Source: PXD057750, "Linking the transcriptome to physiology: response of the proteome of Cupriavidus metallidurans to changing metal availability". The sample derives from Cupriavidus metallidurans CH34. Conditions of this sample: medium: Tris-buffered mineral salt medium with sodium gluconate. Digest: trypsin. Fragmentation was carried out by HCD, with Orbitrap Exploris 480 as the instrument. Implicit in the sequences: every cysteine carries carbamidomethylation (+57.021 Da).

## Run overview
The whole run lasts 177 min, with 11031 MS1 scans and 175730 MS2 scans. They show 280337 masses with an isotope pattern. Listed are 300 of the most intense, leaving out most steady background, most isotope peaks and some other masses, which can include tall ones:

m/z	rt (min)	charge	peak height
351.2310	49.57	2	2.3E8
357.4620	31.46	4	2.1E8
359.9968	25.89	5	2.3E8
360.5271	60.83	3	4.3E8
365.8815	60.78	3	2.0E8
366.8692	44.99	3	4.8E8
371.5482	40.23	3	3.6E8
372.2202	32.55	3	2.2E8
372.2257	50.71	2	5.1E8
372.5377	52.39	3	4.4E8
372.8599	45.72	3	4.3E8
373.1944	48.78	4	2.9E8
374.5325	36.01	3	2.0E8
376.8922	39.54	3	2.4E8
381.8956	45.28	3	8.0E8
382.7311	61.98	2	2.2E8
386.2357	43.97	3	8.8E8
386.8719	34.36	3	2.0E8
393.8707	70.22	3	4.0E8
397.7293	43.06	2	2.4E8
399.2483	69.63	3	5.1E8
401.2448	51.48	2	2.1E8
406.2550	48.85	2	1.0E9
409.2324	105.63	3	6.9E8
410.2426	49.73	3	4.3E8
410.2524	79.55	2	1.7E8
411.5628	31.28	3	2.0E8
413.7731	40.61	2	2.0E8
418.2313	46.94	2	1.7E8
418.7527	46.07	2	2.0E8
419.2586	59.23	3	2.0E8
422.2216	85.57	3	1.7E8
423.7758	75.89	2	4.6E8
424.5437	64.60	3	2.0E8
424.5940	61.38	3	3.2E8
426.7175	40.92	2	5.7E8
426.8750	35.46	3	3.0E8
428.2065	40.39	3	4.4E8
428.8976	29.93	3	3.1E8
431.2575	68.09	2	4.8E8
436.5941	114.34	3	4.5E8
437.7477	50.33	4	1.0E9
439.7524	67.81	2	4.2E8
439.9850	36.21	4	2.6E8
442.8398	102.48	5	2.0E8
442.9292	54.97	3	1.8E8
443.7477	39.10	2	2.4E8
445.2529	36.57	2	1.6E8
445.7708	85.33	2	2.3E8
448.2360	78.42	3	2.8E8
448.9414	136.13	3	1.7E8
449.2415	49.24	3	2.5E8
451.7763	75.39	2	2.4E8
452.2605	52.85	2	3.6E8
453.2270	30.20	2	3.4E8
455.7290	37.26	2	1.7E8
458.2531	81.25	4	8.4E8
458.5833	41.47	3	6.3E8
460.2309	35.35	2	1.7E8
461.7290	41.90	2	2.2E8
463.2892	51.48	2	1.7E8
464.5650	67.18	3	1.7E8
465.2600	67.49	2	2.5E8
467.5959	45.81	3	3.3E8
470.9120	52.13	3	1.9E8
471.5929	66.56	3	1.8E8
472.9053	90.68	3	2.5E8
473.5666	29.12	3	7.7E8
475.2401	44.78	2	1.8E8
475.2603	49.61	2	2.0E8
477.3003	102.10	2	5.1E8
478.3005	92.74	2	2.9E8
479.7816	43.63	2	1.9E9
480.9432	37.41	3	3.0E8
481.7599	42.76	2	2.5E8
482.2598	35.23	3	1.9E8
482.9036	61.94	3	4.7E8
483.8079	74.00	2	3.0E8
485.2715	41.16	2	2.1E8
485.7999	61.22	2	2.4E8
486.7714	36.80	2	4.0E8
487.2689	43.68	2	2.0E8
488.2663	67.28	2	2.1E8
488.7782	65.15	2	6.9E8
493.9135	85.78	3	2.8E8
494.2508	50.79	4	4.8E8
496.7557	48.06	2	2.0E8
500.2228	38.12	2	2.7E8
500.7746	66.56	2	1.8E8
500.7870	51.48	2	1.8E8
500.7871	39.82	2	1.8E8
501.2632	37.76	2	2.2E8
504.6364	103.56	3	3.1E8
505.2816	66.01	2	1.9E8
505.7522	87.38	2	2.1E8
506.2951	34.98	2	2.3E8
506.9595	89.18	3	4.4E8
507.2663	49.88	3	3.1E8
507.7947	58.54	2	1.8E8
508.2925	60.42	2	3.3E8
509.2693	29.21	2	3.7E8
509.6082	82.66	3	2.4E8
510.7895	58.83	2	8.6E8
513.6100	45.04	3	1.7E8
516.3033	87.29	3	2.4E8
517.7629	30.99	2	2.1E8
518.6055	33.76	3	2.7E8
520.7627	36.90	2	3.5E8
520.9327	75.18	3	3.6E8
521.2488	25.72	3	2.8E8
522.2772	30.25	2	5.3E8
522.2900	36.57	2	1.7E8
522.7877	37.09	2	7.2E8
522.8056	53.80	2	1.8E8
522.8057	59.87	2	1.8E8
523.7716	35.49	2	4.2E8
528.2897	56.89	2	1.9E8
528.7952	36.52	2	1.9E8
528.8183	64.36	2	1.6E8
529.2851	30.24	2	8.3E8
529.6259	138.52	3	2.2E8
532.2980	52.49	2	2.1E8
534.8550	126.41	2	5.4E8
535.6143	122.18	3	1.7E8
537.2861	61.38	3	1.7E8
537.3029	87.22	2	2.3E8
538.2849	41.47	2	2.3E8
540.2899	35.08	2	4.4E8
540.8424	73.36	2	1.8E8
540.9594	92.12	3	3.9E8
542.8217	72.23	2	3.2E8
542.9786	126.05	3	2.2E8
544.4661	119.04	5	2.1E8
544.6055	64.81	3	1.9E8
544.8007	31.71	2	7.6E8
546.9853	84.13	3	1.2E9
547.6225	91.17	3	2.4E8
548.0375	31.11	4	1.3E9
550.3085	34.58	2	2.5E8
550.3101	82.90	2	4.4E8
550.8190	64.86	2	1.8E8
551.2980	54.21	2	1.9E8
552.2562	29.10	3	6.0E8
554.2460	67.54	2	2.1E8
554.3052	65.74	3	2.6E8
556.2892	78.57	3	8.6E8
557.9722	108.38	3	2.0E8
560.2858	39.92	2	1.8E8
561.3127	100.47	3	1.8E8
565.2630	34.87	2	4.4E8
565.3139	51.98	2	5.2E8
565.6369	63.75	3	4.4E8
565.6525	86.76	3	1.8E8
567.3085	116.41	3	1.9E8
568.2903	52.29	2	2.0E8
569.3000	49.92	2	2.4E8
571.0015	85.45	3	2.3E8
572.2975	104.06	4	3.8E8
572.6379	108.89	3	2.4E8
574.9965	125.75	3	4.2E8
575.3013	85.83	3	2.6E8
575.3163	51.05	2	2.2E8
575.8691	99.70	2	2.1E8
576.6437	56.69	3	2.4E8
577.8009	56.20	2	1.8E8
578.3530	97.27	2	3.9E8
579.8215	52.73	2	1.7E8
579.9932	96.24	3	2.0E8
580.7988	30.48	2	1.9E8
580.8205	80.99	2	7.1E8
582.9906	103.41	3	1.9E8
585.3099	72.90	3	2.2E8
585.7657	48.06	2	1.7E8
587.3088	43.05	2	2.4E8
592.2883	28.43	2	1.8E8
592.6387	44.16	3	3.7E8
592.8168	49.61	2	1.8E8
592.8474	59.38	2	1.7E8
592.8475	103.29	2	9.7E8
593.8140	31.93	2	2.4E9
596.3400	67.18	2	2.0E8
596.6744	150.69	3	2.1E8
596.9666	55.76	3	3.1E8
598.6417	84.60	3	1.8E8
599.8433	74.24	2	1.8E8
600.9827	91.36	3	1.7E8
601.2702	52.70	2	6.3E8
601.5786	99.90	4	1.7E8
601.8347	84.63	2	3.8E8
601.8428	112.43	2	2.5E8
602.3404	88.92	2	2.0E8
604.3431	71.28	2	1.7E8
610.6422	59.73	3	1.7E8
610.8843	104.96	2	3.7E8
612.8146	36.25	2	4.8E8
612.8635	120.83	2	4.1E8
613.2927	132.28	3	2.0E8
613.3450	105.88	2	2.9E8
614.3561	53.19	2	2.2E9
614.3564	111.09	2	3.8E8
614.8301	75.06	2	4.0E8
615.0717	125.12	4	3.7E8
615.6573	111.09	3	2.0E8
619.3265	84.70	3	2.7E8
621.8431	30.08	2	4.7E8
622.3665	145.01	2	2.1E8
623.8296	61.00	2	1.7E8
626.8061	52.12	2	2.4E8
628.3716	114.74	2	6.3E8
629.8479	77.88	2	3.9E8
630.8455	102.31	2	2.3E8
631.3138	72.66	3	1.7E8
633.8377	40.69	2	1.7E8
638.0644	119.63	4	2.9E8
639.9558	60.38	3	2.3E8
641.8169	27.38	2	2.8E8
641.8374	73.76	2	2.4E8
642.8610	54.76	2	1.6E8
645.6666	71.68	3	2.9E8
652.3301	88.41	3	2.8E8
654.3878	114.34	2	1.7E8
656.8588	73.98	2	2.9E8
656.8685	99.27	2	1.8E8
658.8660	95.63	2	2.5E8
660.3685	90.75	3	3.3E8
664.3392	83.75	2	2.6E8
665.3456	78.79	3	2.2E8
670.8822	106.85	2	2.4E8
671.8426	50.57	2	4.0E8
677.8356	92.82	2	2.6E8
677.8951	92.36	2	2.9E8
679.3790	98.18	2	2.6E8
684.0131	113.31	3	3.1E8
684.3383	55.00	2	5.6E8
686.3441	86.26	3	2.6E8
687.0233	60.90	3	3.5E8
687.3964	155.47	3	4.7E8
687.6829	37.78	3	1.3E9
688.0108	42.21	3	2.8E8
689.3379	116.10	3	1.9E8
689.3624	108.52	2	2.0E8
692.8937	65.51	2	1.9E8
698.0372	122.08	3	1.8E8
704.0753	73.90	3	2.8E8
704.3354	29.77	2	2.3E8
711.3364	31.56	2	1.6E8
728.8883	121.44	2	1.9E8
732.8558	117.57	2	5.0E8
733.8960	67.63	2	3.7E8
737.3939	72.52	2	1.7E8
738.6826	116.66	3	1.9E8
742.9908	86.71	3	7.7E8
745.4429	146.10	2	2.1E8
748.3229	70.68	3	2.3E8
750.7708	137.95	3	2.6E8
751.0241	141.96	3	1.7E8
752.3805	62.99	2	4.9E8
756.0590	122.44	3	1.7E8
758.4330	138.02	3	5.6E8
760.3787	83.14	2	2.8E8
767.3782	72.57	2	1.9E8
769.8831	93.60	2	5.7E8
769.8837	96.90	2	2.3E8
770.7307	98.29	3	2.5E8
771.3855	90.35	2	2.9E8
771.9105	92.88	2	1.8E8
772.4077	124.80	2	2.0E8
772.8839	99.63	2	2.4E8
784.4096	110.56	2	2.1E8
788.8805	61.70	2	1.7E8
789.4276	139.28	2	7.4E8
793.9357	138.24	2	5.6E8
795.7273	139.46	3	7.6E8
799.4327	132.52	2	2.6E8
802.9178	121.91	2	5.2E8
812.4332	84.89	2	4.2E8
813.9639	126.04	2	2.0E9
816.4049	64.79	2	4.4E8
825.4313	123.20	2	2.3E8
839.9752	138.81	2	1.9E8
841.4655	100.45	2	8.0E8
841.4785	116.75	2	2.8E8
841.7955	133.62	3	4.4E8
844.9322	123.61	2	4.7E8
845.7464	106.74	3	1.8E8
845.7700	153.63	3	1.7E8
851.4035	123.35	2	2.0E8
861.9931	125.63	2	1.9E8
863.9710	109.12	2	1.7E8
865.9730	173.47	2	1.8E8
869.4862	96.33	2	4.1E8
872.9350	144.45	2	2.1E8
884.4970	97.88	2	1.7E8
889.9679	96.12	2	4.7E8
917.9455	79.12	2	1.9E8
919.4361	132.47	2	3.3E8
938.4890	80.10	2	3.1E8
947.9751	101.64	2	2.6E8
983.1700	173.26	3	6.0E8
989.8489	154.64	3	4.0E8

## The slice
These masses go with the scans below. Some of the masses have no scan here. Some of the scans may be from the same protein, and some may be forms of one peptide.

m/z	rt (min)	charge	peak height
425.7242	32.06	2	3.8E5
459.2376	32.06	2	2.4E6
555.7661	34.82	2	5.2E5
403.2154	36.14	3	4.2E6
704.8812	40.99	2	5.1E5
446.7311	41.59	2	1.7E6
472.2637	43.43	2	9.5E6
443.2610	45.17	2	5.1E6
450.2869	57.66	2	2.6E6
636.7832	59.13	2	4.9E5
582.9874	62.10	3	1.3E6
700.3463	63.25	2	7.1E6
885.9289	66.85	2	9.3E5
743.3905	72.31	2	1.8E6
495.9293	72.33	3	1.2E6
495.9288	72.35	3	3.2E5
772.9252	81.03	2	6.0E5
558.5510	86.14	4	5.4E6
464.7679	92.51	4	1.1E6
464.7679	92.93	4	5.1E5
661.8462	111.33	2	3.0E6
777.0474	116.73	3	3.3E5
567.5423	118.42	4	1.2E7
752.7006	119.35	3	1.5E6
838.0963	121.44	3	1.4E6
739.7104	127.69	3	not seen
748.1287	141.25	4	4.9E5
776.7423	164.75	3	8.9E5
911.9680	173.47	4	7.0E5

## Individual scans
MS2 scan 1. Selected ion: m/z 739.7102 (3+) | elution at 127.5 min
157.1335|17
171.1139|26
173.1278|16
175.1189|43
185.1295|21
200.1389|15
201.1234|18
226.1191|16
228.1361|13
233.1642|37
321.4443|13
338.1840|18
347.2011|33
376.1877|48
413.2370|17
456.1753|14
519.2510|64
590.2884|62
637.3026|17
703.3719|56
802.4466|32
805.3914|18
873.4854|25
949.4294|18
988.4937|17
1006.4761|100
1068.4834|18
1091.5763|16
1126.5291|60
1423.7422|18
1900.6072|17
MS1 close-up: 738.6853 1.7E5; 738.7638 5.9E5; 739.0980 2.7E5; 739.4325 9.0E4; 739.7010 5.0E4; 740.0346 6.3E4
Ranking:
- LGLEPQSGSADAFAAVLAGDATR (prob. 90%)
Fragment ions: 175.12 = y1+, 347.20 = y3+, 519.25 = y5+, 590.29 = y6+, 703.37 = y7+, 802.45 = y8+, 873.49 = y9+, 1091.58 = y11+, 171.11 = b2+, 413.24 = b4+, 1126.53 = b12+, 157.13 = int LA-CO, 185.13 = int LA, 226.12 = int PQ

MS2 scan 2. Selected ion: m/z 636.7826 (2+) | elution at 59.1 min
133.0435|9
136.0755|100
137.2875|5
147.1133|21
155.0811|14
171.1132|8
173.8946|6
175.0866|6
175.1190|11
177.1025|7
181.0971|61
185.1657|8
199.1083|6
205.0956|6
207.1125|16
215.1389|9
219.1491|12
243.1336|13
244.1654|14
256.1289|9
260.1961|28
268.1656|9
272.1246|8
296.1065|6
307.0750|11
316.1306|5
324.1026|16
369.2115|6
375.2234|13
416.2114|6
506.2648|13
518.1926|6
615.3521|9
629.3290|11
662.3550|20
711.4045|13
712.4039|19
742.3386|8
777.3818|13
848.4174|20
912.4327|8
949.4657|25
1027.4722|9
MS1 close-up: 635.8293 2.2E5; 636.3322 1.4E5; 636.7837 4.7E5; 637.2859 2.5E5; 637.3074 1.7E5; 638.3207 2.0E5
Ranking:
- YCTADGVMDLK (prob. 99%)
Fragment ions: 147.11 = y1+, 260.20 = y2+, 375.22 = y3+, 506.26 = y4+, 662.36 = y6+, 777.38 = y7+, 848.42 = y8+, 949.47 = y9+, 324.10 = b2+, 296.11 = a2+, 272.12 = int DGV, 133.04 = imm(C(cam)), 136.08 = imm(Y)

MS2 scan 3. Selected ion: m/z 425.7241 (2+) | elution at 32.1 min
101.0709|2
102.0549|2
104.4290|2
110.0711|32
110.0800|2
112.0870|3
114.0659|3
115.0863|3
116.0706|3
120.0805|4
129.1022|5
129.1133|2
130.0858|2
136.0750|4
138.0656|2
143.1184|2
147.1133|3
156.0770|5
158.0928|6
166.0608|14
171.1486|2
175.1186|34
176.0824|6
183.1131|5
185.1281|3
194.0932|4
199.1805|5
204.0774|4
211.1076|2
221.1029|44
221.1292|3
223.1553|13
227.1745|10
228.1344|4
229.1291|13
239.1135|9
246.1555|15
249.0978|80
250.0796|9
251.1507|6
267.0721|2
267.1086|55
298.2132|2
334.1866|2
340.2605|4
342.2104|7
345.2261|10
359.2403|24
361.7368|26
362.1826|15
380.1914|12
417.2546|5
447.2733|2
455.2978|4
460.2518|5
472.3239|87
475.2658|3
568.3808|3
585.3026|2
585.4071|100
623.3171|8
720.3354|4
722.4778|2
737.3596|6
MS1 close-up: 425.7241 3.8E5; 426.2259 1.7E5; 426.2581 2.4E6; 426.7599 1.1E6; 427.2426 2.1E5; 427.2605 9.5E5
Ranking:
- LNYDVAR (prob. 90%)
Fragment ions: 175.12 = y1+, 246.16 = y2+, 345.23 = y3+, 460.25 = y4+, 623.32 = y5+, 737.36 = y6+, 228.13 = b2+, 158.09 = y1-NH3+, 229.13 = y2-NH3+, 720.34 = y6-NH3+, 211.11 = b2-NH3+, 112.09 = imm(R-NH3), 129.11 = imm(R), 136.08 = imm(Y)
Apparently also in the isolation window: EHILLAR (2+, m/z 426.26): 267.11 = b2+, 359.24 = y3+, 380.19 = b3+, 472.32 = y4+, 585.41 = y5+

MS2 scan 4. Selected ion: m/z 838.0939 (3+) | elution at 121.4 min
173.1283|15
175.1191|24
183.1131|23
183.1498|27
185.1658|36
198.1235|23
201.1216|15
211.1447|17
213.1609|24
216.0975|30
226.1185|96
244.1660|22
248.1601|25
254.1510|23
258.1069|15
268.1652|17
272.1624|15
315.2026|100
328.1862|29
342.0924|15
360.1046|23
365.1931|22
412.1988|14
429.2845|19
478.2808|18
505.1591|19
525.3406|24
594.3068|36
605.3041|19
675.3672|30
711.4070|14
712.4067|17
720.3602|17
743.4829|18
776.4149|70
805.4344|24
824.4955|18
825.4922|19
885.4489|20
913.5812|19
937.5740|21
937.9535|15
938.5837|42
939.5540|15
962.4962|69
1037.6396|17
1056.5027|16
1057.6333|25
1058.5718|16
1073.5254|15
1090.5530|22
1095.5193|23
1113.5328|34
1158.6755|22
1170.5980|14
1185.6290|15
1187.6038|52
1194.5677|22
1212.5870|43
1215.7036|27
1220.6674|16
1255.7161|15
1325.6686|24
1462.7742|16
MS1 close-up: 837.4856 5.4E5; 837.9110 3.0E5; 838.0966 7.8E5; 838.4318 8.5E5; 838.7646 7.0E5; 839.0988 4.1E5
Ranking:
- EDDYLIVHAGVLPQWTAEQVTK (prob. 90%)
Fragment ions: 248.16 = y2+, 675.37 = y6+, 776.41 = y7+, 962.50 = y8+, 1090.55 = y9+, 1187.60 = y10+, 594.31 = y10++, 360.10 = b3+, 1056.50 = b9+, 1113.53 = b10+, 1212.59 = b11+, 1325.67 = b12+, 1073.53 = y9-NH3+, 342.09 = b3-H2O+, 505.16 = b4-H2O+, 1095.52 = b10-H2O+, 1194.57 = b11-H2O+, 365.19 = int VHAG, 412.20 = int PQW
Apparently also in the isolation window: VLDMGTGSGILAVTIAR (2+, m/z 837.46): 175.12 = y1+, 213.16 = b2+, 328.19 = b3+, 743.48 = y7+, 913.58 = y9+, 1057.63 = y11+, 1215.70 = y13+

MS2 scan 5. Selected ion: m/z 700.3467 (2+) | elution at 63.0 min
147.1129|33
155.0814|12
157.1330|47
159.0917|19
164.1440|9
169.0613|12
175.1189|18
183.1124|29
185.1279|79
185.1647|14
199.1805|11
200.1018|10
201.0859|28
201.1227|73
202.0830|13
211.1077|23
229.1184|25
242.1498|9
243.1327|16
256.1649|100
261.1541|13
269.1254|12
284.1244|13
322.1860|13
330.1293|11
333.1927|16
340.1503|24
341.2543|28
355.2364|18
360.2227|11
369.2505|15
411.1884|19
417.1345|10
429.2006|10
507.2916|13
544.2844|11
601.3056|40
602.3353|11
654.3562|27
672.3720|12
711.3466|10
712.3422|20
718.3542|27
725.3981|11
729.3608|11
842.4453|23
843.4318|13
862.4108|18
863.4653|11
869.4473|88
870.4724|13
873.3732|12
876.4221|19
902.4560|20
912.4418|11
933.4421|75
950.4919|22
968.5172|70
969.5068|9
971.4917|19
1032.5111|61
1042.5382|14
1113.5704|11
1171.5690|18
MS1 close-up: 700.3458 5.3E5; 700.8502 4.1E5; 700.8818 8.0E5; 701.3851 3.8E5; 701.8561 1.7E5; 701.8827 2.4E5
Ranking:
- EVEAELQGPNWK (prob. 99%)
Fragment ions: 147.11 = y1+, 333.19 = y2+, 544.28 = y4+, 601.31 = y5+, 729.36 = y6+, 842.45 = y7+, 971.49 = y8+, 1042.54 = y9+, 1171.57 = y10+, 229.12 = b2+, 429.20 = b4+, 712.34 = y6-NH3+, 211.11 = b2-H2O+, 340.15 = b3-H2O+, 411.19 = b4-H2O+, 201.12 = a2+, 269.13 = int GPN, 330.13 = int EAE, 159.09 = imm(W)
Apparently also in the isolation window: IAAIVGSAPVM[+15.9949]EAR (2+, m/z 700.88): 175.12 = y1+, 185.13 = b2+, 256.16 = b3+, 369.25 = b4+, 718.35 = y6+, 876.42 = y8+, 933.44 = y9+, 1032.51 = y10+

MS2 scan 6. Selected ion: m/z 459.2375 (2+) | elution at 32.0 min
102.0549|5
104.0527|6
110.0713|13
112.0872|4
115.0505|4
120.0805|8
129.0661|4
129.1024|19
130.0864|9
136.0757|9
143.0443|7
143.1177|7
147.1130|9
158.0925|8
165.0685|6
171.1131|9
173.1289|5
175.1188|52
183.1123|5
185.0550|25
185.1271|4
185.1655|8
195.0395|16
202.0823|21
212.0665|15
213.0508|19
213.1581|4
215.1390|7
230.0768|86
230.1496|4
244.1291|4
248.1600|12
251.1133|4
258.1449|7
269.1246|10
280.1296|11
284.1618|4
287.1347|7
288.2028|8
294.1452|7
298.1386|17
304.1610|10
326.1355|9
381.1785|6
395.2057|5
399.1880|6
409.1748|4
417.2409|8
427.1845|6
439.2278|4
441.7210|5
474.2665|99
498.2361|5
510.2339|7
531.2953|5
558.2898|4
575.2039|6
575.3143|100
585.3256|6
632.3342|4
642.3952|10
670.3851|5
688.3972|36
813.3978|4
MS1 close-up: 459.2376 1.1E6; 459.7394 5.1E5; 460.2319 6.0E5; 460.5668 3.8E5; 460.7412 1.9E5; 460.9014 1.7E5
Ranking:
- DNLTGIER (prob. 99%)
Fragment ions: 175.12 = y1+, 304.16 = y2+, 417.24 = y3+, 474.27 = y4+, 575.31 = y5+, 688.40 = y6+, 230.08 = b2+, 158.09 = y1-NH3+, 287.13 = y2-NH3+, 558.29 = y5-NH3+, 670.39 = y6-H2O+, 212.07 = b2-H2O+, 213.05 = b2-NH3+, 326.14 = b3-NH3+, 427.18 = b4-NH3+, 202.08 = a2+, 143.12 = int GI-CO, 171.11 = int GI, 215.14 = int LT, 102.05 = imm(E), 112.09 = imm(R-NH3)

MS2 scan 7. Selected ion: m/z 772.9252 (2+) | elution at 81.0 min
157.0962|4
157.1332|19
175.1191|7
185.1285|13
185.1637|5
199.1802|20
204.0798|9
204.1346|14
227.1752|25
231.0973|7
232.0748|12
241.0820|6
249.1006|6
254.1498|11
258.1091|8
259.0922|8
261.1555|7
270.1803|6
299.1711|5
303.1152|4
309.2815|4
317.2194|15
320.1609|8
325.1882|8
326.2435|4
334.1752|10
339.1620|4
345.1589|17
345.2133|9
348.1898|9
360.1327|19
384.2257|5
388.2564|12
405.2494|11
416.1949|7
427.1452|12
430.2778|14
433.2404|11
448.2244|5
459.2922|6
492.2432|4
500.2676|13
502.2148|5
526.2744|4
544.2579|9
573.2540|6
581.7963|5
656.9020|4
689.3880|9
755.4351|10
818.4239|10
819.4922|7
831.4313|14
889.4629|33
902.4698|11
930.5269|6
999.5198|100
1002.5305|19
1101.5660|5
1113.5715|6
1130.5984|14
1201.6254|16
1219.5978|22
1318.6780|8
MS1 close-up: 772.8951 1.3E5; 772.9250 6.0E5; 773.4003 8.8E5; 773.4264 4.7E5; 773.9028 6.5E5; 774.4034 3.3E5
Ranking:
- ILVGYPAGGTADLAAR (prob. 99%)
Fragment ions: 175.12 = y1+, 430.28 = y4+, 831.43 = y9+, 902.47 = y10+, 999.52 = y11+, 500.27 = y11++, 581.80 = y12++, 1219.60 = y13+, 1318.68 = y14+, 227.18 = b2+, 326.24 = b3+, 199.18 = a2+, 270.18 = int LVG, 320.16 = int VGY
Apparently also in the isolation window: AICAQIAETEAALGK (2+, m/z 773.40): 185.13 = b2+, 204.13 = y2+, 317.22 = y3+, 345.16 = b3+, 388.26 = y4+, 416.19 = b4+, 459.29 = y5+, 544.26 = b5+, 689.39 = y7+, 818.42 = y8+, 889.46 = y9+, 1130.60 = y11+

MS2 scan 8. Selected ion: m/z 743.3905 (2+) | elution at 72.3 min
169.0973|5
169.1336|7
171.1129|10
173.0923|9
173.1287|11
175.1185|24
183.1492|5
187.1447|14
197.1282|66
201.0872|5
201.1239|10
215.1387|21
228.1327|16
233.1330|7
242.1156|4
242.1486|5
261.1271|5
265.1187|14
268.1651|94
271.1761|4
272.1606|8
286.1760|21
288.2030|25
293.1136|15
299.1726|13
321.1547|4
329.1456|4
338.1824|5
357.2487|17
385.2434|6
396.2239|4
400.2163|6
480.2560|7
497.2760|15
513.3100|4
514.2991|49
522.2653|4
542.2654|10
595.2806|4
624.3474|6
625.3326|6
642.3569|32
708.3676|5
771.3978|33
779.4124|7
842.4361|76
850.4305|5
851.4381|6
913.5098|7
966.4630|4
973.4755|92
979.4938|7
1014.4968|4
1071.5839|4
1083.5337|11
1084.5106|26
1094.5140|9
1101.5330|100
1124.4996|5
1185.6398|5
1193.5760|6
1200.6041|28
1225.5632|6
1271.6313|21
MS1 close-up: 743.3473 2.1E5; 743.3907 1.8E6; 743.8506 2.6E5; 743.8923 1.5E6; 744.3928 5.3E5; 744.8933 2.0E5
Ranking:
- LTAVQMAEQPELR (prob. 99%)
Fragment ions: 175.12 = y1+, 288.20 = y2+, 514.30 = y4+, 642.36 = y5+, 771.40 = y6+, 842.44 = y7+, 973.48 = y8+, 1101.53 = y9+, 1200.60 = y10+, 1271.63 = y11+, 215.14 = b2+, 286.18 = b3+, 385.24 = b4+, 271.18 = y2-NH3+, 400.22 = y3-NH3+, 497.28 = y4-NH3+, 624.35 = y5-H2O+, 625.33 = y5-NH3+, 1083.53 = y9-H2O+, 1084.51 = y9-NH3+, 542.27 = y9-H2O++, 197.13 = b2-H2O+, 268.17 = b3-H2O+, 187.14 = a2+, 357.25 = a4+, 171.11 = int AV, 173.09 = int TA, 201.09 = int AE, 228.13 = int VQ, 272.16 = int TAV, 299.17 = int AVQ, 329.15 = int AEQ
Apparently also in the isolation window: YEVDEAALDAAYR (2+, m/z 743.35): 293.11 = b2+, 338.18 = y2+, 480.26 = y4+, 595.28 = y5+, 708.37 = y6+, 1094.51 = y10+, 1193.58 = y11+

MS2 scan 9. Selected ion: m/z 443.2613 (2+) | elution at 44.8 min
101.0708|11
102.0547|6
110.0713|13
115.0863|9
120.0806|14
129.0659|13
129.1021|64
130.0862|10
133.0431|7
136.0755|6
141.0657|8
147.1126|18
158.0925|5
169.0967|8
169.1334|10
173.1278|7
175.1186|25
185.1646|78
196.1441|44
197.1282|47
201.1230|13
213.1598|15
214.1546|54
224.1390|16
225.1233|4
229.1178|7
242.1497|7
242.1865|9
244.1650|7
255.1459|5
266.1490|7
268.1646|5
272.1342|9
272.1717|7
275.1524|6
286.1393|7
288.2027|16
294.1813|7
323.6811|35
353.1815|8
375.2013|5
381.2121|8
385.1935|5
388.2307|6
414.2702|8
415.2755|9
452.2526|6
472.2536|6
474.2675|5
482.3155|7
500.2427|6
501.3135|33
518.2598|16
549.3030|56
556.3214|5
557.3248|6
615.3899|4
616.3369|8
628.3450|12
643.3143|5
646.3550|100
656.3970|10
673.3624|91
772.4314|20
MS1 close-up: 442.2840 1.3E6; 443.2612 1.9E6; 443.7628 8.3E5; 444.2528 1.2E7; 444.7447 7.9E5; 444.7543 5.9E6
Ranking:
- LVGDLVNR (prob. 99%)
Fragment ions: 175.12 = y1+, 388.23 = y3+, 501.31 = y4+, 616.34 = y5+, 673.36 = y6+, 772.43 = y7+, 213.16 = b2+, 158.09 = y1-NH3+, 272.13 = y2-NH3+, 185.16 = a2+, 242.19 = a3+, 286.14 = int GDL
Apparently also in the isolation window: QLPPASFK (2+, m/z 444.25): 147.11 = y1+, 242.15 = b2+, 294.18 = y2+, 381.21 = y3+, 452.25 = y4+, 549.30 = y5+, 646.36 = y6+

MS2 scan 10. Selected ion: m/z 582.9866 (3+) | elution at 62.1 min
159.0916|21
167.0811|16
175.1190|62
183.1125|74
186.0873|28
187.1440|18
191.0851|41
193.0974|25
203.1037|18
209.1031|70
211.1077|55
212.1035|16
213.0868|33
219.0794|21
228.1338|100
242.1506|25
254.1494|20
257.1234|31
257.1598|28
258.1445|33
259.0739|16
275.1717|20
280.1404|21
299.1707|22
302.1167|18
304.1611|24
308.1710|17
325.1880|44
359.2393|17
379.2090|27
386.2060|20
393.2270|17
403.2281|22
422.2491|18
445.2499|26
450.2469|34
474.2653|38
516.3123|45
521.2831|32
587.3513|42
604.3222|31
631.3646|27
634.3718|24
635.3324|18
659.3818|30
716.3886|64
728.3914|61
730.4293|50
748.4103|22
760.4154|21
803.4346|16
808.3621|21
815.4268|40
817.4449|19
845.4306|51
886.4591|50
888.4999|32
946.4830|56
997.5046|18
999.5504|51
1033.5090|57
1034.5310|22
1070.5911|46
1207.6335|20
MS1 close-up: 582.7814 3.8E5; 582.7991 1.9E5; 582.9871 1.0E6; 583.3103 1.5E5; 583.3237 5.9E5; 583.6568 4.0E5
Ranking:
- LNAAVAHAIASPDLQQK (prob. 99%)
Fragment ions: 275.17 = y2+, 403.23 = y3+, 516.31 = y4+, 728.39 = y6+, 815.43 = y7+, 886.46 = y8+, 999.55 = y9+, 1070.59 = y10+, 1207.63 = y11+, 604.32 = y11++, 760.42 = y15++, 817.44 = y16++, 228.13 = b2+, 299.17 = b3+, 748.41 = b8+, 257.16 = y2-H2O+, 258.14 = y2-NH3+, 386.21 = y3-NH3+, 716.39 = y14-NH3++, 211.11 = b2-NH3+, 422.25 = b9-H2O++, 242.15 = int AAV, 257.12 = int NAA, 280.14 = int AHA, 308.17 = int VAH, 379.21 = int AVAH

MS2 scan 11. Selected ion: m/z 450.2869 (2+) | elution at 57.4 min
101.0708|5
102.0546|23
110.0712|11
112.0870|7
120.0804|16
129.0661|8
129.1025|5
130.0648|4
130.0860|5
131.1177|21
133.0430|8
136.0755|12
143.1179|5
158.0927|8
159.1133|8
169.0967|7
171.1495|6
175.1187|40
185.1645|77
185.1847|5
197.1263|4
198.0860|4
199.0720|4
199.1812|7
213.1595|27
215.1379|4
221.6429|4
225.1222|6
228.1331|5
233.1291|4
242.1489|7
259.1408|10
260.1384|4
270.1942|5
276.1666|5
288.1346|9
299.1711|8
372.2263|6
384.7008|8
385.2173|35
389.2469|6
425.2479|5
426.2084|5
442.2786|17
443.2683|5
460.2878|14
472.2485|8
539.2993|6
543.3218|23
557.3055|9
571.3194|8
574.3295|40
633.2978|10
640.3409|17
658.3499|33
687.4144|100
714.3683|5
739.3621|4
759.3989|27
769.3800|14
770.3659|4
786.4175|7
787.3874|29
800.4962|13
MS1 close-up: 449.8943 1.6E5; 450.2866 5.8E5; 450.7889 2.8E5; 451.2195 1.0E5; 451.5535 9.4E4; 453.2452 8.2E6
Ranking:
- VIINALTR (prob. 99%)
Fragment ions: 175.12 = y1+, 276.17 = y2+, 389.25 = y3+, 460.29 = y4+, 574.33 = y5+, 687.41 = y6+, 800.50 = y7+, 213.16 = b2+, 158.09 = y1-NH3+, 259.14 = y2-NH3+, 372.23 = y3-NH3+, 442.28 = y4-H2O+, 221.64 = y4-H2O++, 557.31 = y5-NH3+, 185.16 = a2+, 197.13 = int LT-H2O, 215.14 = int LT, 228.13 = int IN, 299.17 = int INA, 112.09 = imm(R-NH3)

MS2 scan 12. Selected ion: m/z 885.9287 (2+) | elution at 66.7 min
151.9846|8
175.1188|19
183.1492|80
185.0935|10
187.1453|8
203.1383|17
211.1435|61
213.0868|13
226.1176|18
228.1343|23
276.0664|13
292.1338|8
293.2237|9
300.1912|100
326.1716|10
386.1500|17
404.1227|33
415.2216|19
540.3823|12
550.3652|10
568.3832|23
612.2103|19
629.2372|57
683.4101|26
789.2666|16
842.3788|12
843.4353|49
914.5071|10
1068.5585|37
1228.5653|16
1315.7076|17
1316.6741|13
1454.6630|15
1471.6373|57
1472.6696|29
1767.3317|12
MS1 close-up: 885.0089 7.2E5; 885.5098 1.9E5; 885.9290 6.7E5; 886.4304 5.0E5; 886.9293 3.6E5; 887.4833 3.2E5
Ranking:
- KVVQIDCPQCQDPLA (prob. 99%)
Fragment ions: 203.14 = y2+, 300.19 = y3+, 415.22 = y4+, 568.38 = b5+, 683.41 = b6+, 843.44 = b7+, 1068.56 = b9+, 1228.57 = b10+, 211.14 = b2-NH3+, 550.37 = b5-H2O+, 1454.66 = b12-NH3+, 185.09 = int DP-CO, 213.09 = int DP, 226.12 = int PQ, 228.13 = int VQ, 276.07 = int DC, 326.17 = int DPL, 386.15 = int CPQ, 404.12 = int CQD, 629.24 = int PQCQD

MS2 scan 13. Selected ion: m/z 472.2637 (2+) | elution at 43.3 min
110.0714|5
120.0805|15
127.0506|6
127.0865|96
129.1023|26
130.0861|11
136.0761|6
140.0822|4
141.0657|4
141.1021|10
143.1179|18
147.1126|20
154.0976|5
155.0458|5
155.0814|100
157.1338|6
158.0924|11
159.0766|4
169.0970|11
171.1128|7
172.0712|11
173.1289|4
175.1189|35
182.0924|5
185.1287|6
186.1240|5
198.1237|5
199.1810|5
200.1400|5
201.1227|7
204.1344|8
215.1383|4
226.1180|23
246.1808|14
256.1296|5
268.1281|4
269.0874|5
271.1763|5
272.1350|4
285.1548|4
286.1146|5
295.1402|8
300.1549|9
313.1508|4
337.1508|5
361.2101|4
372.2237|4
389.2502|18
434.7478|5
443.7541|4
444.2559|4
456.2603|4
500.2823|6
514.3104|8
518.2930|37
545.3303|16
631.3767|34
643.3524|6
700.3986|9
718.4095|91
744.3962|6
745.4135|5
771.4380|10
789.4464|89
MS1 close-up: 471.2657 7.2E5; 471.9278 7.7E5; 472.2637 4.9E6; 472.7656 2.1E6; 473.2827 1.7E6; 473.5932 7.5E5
Ranking:
- GPASLETLR (prob. 99%)
Fragment ions: 175.12 = y1+, 389.25 = y3+, 518.29 = y4+, 631.38 = y5+, 718.41 = y6+, 789.45 = y7+, 443.75 = y8++, 155.08 = b2+, 226.12 = b3+, 313.15 = b4+, 158.09 = y1-NH3+, 271.18 = y2-NH3+, 372.22 = y3-NH3+, 500.28 = y4-H2O+, 700.40 = y6-H2O+, 771.44 = y7-H2O+, 434.75 = y8-H2O++, 295.14 = b4-H2O+, 127.09 = a2+, 198.12 = a3+, 285.15 = a4+, 141.07 = int AS-H2O, 141.10 = int PA-CO, 159.08 = int AS, 169.10 = int PA, 173.13 = int SL-CO, 201.12 = int SL, 215.14 = int TL, 256.13 = int PAS, 444.26 = y8++ isotope

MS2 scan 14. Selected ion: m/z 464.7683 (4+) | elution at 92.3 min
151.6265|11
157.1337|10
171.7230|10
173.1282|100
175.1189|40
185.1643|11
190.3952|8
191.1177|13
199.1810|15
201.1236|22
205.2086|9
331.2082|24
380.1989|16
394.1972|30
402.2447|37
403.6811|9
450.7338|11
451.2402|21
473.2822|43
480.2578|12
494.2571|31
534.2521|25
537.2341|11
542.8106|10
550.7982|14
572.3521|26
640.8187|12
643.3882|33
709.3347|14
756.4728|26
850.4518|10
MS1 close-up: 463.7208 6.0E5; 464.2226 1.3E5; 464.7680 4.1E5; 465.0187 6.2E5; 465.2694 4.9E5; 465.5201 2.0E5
Ranking:
- TVLGNHDIHLLAVAAGVR (prob. 99%)
Fragment ions: 175.12 = y1+, 331.21 = y3+, 402.24 = y4+, 473.28 = y5+, 572.35 = y6+, 643.39 = y7+, 756.47 = y8+, 201.12 = b2+, 850.45 = b8+, 494.26 = b9++, 550.80 = b10++, 173.13 = a2+

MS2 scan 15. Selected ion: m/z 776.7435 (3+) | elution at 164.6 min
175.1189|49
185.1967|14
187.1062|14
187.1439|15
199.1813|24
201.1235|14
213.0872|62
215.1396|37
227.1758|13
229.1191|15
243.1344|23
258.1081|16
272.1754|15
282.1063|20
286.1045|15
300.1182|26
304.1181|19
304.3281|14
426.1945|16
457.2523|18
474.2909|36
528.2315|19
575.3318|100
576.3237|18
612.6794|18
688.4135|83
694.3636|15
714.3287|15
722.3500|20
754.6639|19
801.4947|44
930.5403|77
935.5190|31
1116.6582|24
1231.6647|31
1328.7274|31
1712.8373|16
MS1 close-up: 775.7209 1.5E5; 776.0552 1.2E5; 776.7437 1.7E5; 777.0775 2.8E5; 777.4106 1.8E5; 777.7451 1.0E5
Ranking:
- SDTLNDILGAPDSVELITWLR (prob. 99%)
Fragment ions: 175.12 = y1+, 474.29 = y3+, 575.33 = y4+, 688.41 = y5+, 801.49 = y6+, 930.54 = y7+, 1116.66 = y9+, 1231.66 = y10+, 1328.73 = y11+, 304.12 = b3+, 457.25 = y3-NH3+, 286.10 = b3-H2O+, 187.11 = int SV, 187.14 = int TL-CO, 199.18 = int IL-CO, 201.12 = int DI-CO, 213.09 = int PD, 215.14 = int TL, 227.18 = int IL, 229.12 = int DI, 243.13 = int EL, 282.11 = int PDS-H2O, 300.12 = int PDS, 528.23 = int PDSVE

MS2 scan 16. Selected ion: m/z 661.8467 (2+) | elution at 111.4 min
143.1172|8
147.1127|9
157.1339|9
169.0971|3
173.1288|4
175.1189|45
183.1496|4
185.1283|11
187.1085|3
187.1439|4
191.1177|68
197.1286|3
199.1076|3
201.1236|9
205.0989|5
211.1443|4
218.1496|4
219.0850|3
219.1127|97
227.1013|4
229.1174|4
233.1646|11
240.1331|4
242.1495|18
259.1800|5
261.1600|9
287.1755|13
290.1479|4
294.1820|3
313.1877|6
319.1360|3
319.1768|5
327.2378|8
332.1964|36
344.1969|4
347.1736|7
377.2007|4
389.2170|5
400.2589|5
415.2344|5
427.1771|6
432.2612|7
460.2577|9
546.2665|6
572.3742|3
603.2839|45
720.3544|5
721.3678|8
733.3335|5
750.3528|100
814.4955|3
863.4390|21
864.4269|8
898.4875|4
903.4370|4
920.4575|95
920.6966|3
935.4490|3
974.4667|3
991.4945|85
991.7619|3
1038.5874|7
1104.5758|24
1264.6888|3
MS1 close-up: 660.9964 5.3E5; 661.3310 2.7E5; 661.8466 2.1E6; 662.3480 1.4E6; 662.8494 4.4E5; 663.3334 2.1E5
Ranking:
- AFLAGIFGNAADR (prob. 99%)
Fragment ions: 175.12 = y1+, 290.15 = y2+, 546.27 = y5+, 603.28 = y6+, 750.35 = y7+, 863.44 = y8+, 920.46 = y9+, 991.49 = y10+, 1104.58 = y11+, 219.11 = b2+, 332.20 = b3+, 460.26 = b5+, 903.44 = y9-NH3+, 974.47 = y10-NH3+, 191.12 = a2+, 432.26 = a5+, 157.13 = int LA-CO, 185.13 = int LA, 205.10 = int FG, 233.16 = int FL-CO, 242.15 = int LAG, 261.16 = int FL, 389.22 = int FLAG

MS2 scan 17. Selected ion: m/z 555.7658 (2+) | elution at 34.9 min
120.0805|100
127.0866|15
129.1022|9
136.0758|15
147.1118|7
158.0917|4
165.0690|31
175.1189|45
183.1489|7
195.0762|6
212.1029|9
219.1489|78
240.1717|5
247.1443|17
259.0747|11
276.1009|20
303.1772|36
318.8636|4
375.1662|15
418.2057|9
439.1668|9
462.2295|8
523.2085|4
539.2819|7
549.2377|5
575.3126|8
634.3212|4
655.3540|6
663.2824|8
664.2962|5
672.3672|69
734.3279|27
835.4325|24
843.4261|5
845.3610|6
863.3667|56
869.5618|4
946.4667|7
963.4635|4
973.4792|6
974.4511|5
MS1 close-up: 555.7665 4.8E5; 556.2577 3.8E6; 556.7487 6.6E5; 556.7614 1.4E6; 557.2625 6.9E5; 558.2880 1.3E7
Ranking:
- M[+15.9949]QYPLATDR (prob. 99%)
Fragment ions: 175.12 = y1+, 462.23 = y4+, 575.31 = y5+, 672.37 = y6+, 835.43 = y7+, 276.10 = b2+, 439.17 = b3+, 158.09 = y1-NH3+, 946.47 = y8-NH3+, 212.10 = b2-CH4SO+, 259.07 = b2-NH3+, 375.17 = b3-CH4SO+, 136.08 = imm(Y)

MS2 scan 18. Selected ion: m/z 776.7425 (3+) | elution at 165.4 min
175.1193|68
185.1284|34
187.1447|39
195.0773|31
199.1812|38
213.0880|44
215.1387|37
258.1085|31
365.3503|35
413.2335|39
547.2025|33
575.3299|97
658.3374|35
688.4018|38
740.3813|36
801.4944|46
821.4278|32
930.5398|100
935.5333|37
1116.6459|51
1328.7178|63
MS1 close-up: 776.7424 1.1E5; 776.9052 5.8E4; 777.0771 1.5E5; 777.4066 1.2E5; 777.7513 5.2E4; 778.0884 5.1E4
The same precursor as scan 15. Recurring here: that scan's y1+, y4+, y5+, y6+, y7+, y9+ and y11+.
Ranking:
- SDTLNDILGAPDSVELITWLR (prob. 90%)
Fragment ions: 175.12 = y1+, 575.33 = y4+, 688.40 = y5+, 801.49 = y6+, 930.54 = y7+, 1116.65 = y9+, 1328.72 = y11+, 187.14 = int TL-CO, 213.09 = int PD, 215.14 = int TL

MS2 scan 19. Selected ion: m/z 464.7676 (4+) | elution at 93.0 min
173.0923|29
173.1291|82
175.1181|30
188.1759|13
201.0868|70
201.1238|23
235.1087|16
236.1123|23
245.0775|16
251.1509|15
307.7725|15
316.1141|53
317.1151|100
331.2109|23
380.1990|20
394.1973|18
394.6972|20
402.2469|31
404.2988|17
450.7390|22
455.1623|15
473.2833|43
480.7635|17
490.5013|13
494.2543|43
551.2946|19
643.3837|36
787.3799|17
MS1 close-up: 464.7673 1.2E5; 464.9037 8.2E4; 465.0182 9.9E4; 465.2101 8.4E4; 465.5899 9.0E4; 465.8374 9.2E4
Same precursor as scan 14. The peaks in common include scan 14's b2+, b9++, y1+, y3+, y4+, y5+ and y7+.
Ranking:
- TVLGNHDIHLLAVAAGVR (prob. 90%)
Fragment ions: 175.12 = y1+, 331.21 = y3+, 402.25 = y4+, 473.28 = y5+, 643.38 = y7+, 201.12 = b2+, 494.25 = b9++, 173.13 = a2+

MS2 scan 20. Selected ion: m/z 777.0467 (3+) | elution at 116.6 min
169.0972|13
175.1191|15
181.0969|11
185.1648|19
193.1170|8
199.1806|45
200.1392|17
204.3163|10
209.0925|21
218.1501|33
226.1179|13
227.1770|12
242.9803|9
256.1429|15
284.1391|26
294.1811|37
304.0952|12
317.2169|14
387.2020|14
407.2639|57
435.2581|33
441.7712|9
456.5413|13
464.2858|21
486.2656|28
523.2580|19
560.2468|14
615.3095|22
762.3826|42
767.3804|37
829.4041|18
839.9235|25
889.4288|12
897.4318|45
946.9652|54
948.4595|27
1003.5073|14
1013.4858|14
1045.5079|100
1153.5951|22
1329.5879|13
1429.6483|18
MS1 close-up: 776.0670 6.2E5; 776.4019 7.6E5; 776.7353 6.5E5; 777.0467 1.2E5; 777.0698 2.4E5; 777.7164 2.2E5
Ranking:
- TKEGLDNAPAGVMPWFEVPDR (prob. 90%)
Fragment ions: 175.12 = y1+, 387.20 = y3+, 486.27 = y4+, 615.31 = y5+, 762.38 = y6+, 948.46 = y7+, 1045.51 = y8+, 523.26 = y8++, 829.40 = b8+, 1153.60 = b12+, 256.14 = b5-H2O++, 226.12 = int PAG, 560.25 = int PWFE

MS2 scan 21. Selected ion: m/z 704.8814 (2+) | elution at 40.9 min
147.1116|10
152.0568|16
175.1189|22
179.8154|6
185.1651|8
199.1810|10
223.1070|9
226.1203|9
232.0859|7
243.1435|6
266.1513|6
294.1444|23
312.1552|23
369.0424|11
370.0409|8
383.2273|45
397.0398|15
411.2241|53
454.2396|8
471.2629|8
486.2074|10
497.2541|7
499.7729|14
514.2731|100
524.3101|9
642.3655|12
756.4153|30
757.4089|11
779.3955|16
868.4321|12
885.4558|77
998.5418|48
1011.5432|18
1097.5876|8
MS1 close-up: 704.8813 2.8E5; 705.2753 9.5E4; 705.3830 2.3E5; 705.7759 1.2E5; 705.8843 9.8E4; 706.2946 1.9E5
Ranking:
- [-17.0265]-QTVVIENKPGAGGR (prob. 99%)
Fragment ions: 175.12 = y1+, 514.27 = y6+, 642.37 = y7+, 756.42 = y8+, 885.46 = y9+, 998.54 = y10+, 499.77 = y10++, 312.16 = b3+, 411.22 = b4+, 524.31 = b5+, 868.43 = y9-NH3+, 294.14 = b3-H2O+, 383.23 = a4+, 226.12 = int PGA, 243.14 = int NK

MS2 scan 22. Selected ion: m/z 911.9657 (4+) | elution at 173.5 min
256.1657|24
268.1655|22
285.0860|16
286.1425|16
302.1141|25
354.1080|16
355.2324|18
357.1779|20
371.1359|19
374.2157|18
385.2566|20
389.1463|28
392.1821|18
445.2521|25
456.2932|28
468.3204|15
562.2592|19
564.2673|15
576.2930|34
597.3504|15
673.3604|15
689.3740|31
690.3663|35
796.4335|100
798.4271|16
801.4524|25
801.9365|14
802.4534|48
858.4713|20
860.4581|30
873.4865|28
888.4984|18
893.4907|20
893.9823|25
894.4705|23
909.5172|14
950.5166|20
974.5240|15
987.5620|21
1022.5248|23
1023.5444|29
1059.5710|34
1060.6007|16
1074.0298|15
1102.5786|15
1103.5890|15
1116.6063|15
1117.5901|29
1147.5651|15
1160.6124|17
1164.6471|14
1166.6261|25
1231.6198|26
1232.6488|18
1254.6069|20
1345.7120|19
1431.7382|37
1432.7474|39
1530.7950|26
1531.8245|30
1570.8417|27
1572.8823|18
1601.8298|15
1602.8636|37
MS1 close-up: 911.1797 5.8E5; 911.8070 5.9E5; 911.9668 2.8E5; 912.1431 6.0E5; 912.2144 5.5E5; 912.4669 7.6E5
Ranking:
- DLYATPVAIGDLQGCAPSFFELLEQLPQDAPLR (prob. 60%)
Fragment ions: 385.26 = y3+, 456.29 = y4+, 796.43 = y7+, 909.52 = y8+, 1166.63 = y10+, 392.18 = b3+, 564.27 = b5+
Apparently also in the isolation window: GVVVLEGVGSPVAPAELTWALIMAAQR (3+, m/z 912.17): 256.17 = b3+, 355.23 = b4+, 374.22 = y3+, 445.25 = y4+, 468.32 = b5+, 576.29 = y5+, 689.37 = y6+, 1570.84 = y14+

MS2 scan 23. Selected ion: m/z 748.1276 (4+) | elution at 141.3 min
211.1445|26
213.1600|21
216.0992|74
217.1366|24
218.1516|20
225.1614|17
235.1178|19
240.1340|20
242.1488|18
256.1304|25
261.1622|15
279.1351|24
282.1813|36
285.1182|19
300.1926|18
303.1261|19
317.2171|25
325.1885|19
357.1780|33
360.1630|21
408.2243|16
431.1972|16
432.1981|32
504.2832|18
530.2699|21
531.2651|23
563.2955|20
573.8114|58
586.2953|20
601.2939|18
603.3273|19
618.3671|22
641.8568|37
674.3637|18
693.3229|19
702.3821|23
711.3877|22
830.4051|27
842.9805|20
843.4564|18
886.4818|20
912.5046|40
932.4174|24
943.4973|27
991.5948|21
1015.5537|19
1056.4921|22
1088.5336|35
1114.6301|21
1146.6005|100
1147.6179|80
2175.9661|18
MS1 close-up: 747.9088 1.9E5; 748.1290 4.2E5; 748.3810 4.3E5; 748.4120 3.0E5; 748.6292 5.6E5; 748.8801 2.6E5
Ranking:
- TNSVDSTHAAYASPALGSIPHFFGLMIGK (prob. 90%)
Fragment ions: 317.22 = y3+, 618.37 = y6+, 912.50 = y8+, 1146.60 = y10+, 573.81 = y10++, 702.38 = y13++, 842.98 = y16++, 886.48 = y17++, 216.10 = b2+, 303.13 = b3+, 693.32 = b21+++, 300.19 = y3-NH3+, 285.12 = b3-H2O+, 242.15 = int ALG, 256.13 = int ASP, 282.18 = int PAL

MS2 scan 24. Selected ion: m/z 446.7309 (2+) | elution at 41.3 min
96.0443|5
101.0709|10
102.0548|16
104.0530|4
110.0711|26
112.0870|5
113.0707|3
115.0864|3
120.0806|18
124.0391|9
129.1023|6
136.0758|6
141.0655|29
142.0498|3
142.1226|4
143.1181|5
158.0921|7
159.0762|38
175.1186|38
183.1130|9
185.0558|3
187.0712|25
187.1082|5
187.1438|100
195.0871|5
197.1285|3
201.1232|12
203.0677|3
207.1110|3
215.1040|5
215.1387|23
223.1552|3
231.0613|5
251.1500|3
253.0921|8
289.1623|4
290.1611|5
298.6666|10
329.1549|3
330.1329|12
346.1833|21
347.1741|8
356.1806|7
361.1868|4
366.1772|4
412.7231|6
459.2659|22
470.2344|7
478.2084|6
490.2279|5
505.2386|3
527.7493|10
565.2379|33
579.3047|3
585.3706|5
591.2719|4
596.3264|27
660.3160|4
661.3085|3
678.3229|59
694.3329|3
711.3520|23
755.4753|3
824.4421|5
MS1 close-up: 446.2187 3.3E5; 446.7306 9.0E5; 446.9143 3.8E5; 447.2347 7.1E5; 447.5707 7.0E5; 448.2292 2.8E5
Ranking:
- TIISMGDR (prob. 99%)
Fragment ions: 175.12 = y1+, 478.21 = y4+, 565.24 = y5+, 678.32 = y6+, 215.14 = b2+, 158.09 = y1-NH3+, 329.15 = y3-H2O+, 660.32 = y6-H2O+, 197.13 = b2-H2O+, 187.14 = a2+, 104.05 = imm(M), 112.09 = imm(R-NH3)

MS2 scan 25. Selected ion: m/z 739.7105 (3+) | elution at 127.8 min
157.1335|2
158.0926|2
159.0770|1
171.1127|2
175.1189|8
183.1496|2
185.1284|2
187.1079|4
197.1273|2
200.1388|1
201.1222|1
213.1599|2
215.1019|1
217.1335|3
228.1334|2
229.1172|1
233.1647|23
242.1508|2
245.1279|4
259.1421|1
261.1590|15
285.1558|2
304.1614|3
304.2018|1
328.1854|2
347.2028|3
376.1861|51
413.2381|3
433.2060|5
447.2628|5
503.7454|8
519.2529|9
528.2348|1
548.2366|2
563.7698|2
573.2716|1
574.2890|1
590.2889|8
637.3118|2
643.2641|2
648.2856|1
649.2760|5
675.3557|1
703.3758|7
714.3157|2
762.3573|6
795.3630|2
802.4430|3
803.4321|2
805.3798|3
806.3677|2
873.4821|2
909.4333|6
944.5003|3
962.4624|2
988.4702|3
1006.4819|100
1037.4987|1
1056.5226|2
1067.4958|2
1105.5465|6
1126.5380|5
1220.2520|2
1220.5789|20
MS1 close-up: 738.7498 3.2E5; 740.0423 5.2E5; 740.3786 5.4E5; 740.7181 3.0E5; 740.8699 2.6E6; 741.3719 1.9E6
Same precursor as scan 1 and at about the same time. The peaks in common include scan 1's b12+, y1+, y3+, y5+, y6+, y7+, y8+ and y9+.
Ranking:
- LGLEPQSGSADAFAAVLAGDATR (prob. 99%)
Fragment ions: 175.12 = y1+, 347.20 = y3+, 519.25 = y5+, 590.29 = y6+, 703.38 = y7+, 802.44 = y8+, 873.48 = y9+, 171.11 = b2+, 413.24 = b4+, 1126.54 = b12+, 158.09 = y1-NH3+, 259.14 = y2-NH3+, 1037.50 = b11-H2O+

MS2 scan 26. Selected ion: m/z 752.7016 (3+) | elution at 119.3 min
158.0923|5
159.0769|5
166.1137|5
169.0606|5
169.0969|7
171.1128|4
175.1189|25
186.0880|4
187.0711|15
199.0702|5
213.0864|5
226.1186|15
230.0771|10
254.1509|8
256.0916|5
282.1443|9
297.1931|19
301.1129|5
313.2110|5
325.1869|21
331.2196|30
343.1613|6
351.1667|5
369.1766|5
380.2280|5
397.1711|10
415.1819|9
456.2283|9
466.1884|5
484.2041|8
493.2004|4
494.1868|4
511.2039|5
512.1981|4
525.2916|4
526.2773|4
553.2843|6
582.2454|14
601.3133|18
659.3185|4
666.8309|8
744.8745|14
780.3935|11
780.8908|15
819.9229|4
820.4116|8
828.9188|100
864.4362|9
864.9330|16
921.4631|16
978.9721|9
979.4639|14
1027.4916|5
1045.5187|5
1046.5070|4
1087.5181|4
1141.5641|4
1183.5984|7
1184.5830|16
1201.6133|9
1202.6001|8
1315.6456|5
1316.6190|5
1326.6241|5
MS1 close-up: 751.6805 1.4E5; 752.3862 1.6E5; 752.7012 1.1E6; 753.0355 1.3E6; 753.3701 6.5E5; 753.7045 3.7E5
Ranking:
- EGLDNAPAGVMPWFEVPDRR (prob. 99%)
Fragment ions: 175.12 = y1+, 331.22 = y2+, 166.11 = y2++, 1201.61 = y9+, 601.31 = y9++, 666.83 = y10++, 744.87 = y12++, 780.39 = y13++, 828.92 = y14++, 864.44 = y15++, 921.46 = y16++, 978.97 = y17++, 187.07 = b2+, 415.18 = b4+, 158.09 = y1-NH3+, 313.21 = y2-H2O+, 525.29 = y4-H2O+, 526.28 = y4-NH3+, 1183.60 = y9-H2O+, 1184.58 = y9-NH3+, 820.41 = y14-NH3++, 169.06 = b2-H2O+, 282.14 = b3-H2O+, 397.17 = b4-H2O+, 512.20 = b5-NH3+, 159.08 = a2+, 169.10 = int AP, 171.11 = int GL, 186.09 = int NA, 213.09 = int PD, 226.12 = int PAG, 230.08 = int DN, 301.11 = int DNA, 325.19 = int PAGV, 343.16 = int LDN, 456.23 = int PAGVM, 553.28 = int PAGVMP, 659.32 = int PWFEV, 780.89 = y13++ isotope, 864.93 = y15++ isotope

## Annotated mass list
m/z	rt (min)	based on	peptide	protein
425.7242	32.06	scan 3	LNYDVAR	bug
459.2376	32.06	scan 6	DNLTGIER	apaH
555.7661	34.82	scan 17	M[+15.9949]QYPLATDR	apaH
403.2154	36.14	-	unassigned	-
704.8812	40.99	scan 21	[-17.0265]-QTVVIENKPGAGGR	bug
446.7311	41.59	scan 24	TIISMGDR	apaH
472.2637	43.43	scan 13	GPASLETLR	apaH
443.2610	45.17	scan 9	LVGDLVNR	apaH
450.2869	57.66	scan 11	VIINALTR	apaH
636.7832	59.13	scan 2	YCTADGVMDLK	apaH
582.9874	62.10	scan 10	LNAAVAHAIASPDLQQK	bug
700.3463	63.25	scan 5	EVEAELQGPNWK	apaH
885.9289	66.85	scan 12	KVVQIDCPQCQDPLA	apaH
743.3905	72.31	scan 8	LTAVQMAEQPELR	apaH
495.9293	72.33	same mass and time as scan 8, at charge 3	LTAVQMAEQPELR	apaH
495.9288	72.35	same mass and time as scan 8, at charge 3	LTAVQMAEQPELR	apaH
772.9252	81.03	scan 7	ILVGYPAGGTADLAAR	bug
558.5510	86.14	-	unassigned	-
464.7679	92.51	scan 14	TVLGNHDIHLLAVAAGVR	apaH
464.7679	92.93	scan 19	TVLGNHDIHLLAVAAGVR	apaH
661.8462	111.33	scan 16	AFLAGIFGNAADR	apaH
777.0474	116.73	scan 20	TKEGLDNAPAGVMPWFEVPDR	apaH
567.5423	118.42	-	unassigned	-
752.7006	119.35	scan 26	EGLDNAPAGVMPWFEVPDRR	apaH
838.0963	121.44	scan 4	EDDYLIVHAGVLPQWTAEQVTK	apaH
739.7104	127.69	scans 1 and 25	LGLEPQSGSADAFAAVLAGDATR	bug
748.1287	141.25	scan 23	TNSVDSTHAAYASPALGSIPHFFGLMIGK	bug
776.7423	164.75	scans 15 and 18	SDTLNDILGAPDSVELITWLR	apaH
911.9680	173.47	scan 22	DLYATPVAIGDLQGCAPSFFELLEQLPQDAPLR (uncertain)	apaH, if the peptide is right

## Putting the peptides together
- Scans 1, 3, 7, 10, 21, 23 and 25: 6 peptides of Extra-cytoplasmic Solute Receptor (bug, Q1LME6). These scans cover residues 50-65, 77-90, 124-130, 165-193, 288-304 and 308-330 of its 343 residues.
- Scans 2, 4, 5, 6, 8, 9, 11, 12, 13, 14, 15, 16, 17, 18, 19, 20, 24 and 26: 16 peptides of Bis(5'-nucleosyl)-tetraphosphatase, symmetrical (apaH, Q1LJR7). These scans cover residues 8-16, 50-74, 77-94, 99-119, 127-148, 152-176, 179-186, 189-196, 199-231 and 266-293 of its 293 residues. Scan 22 may belong here too.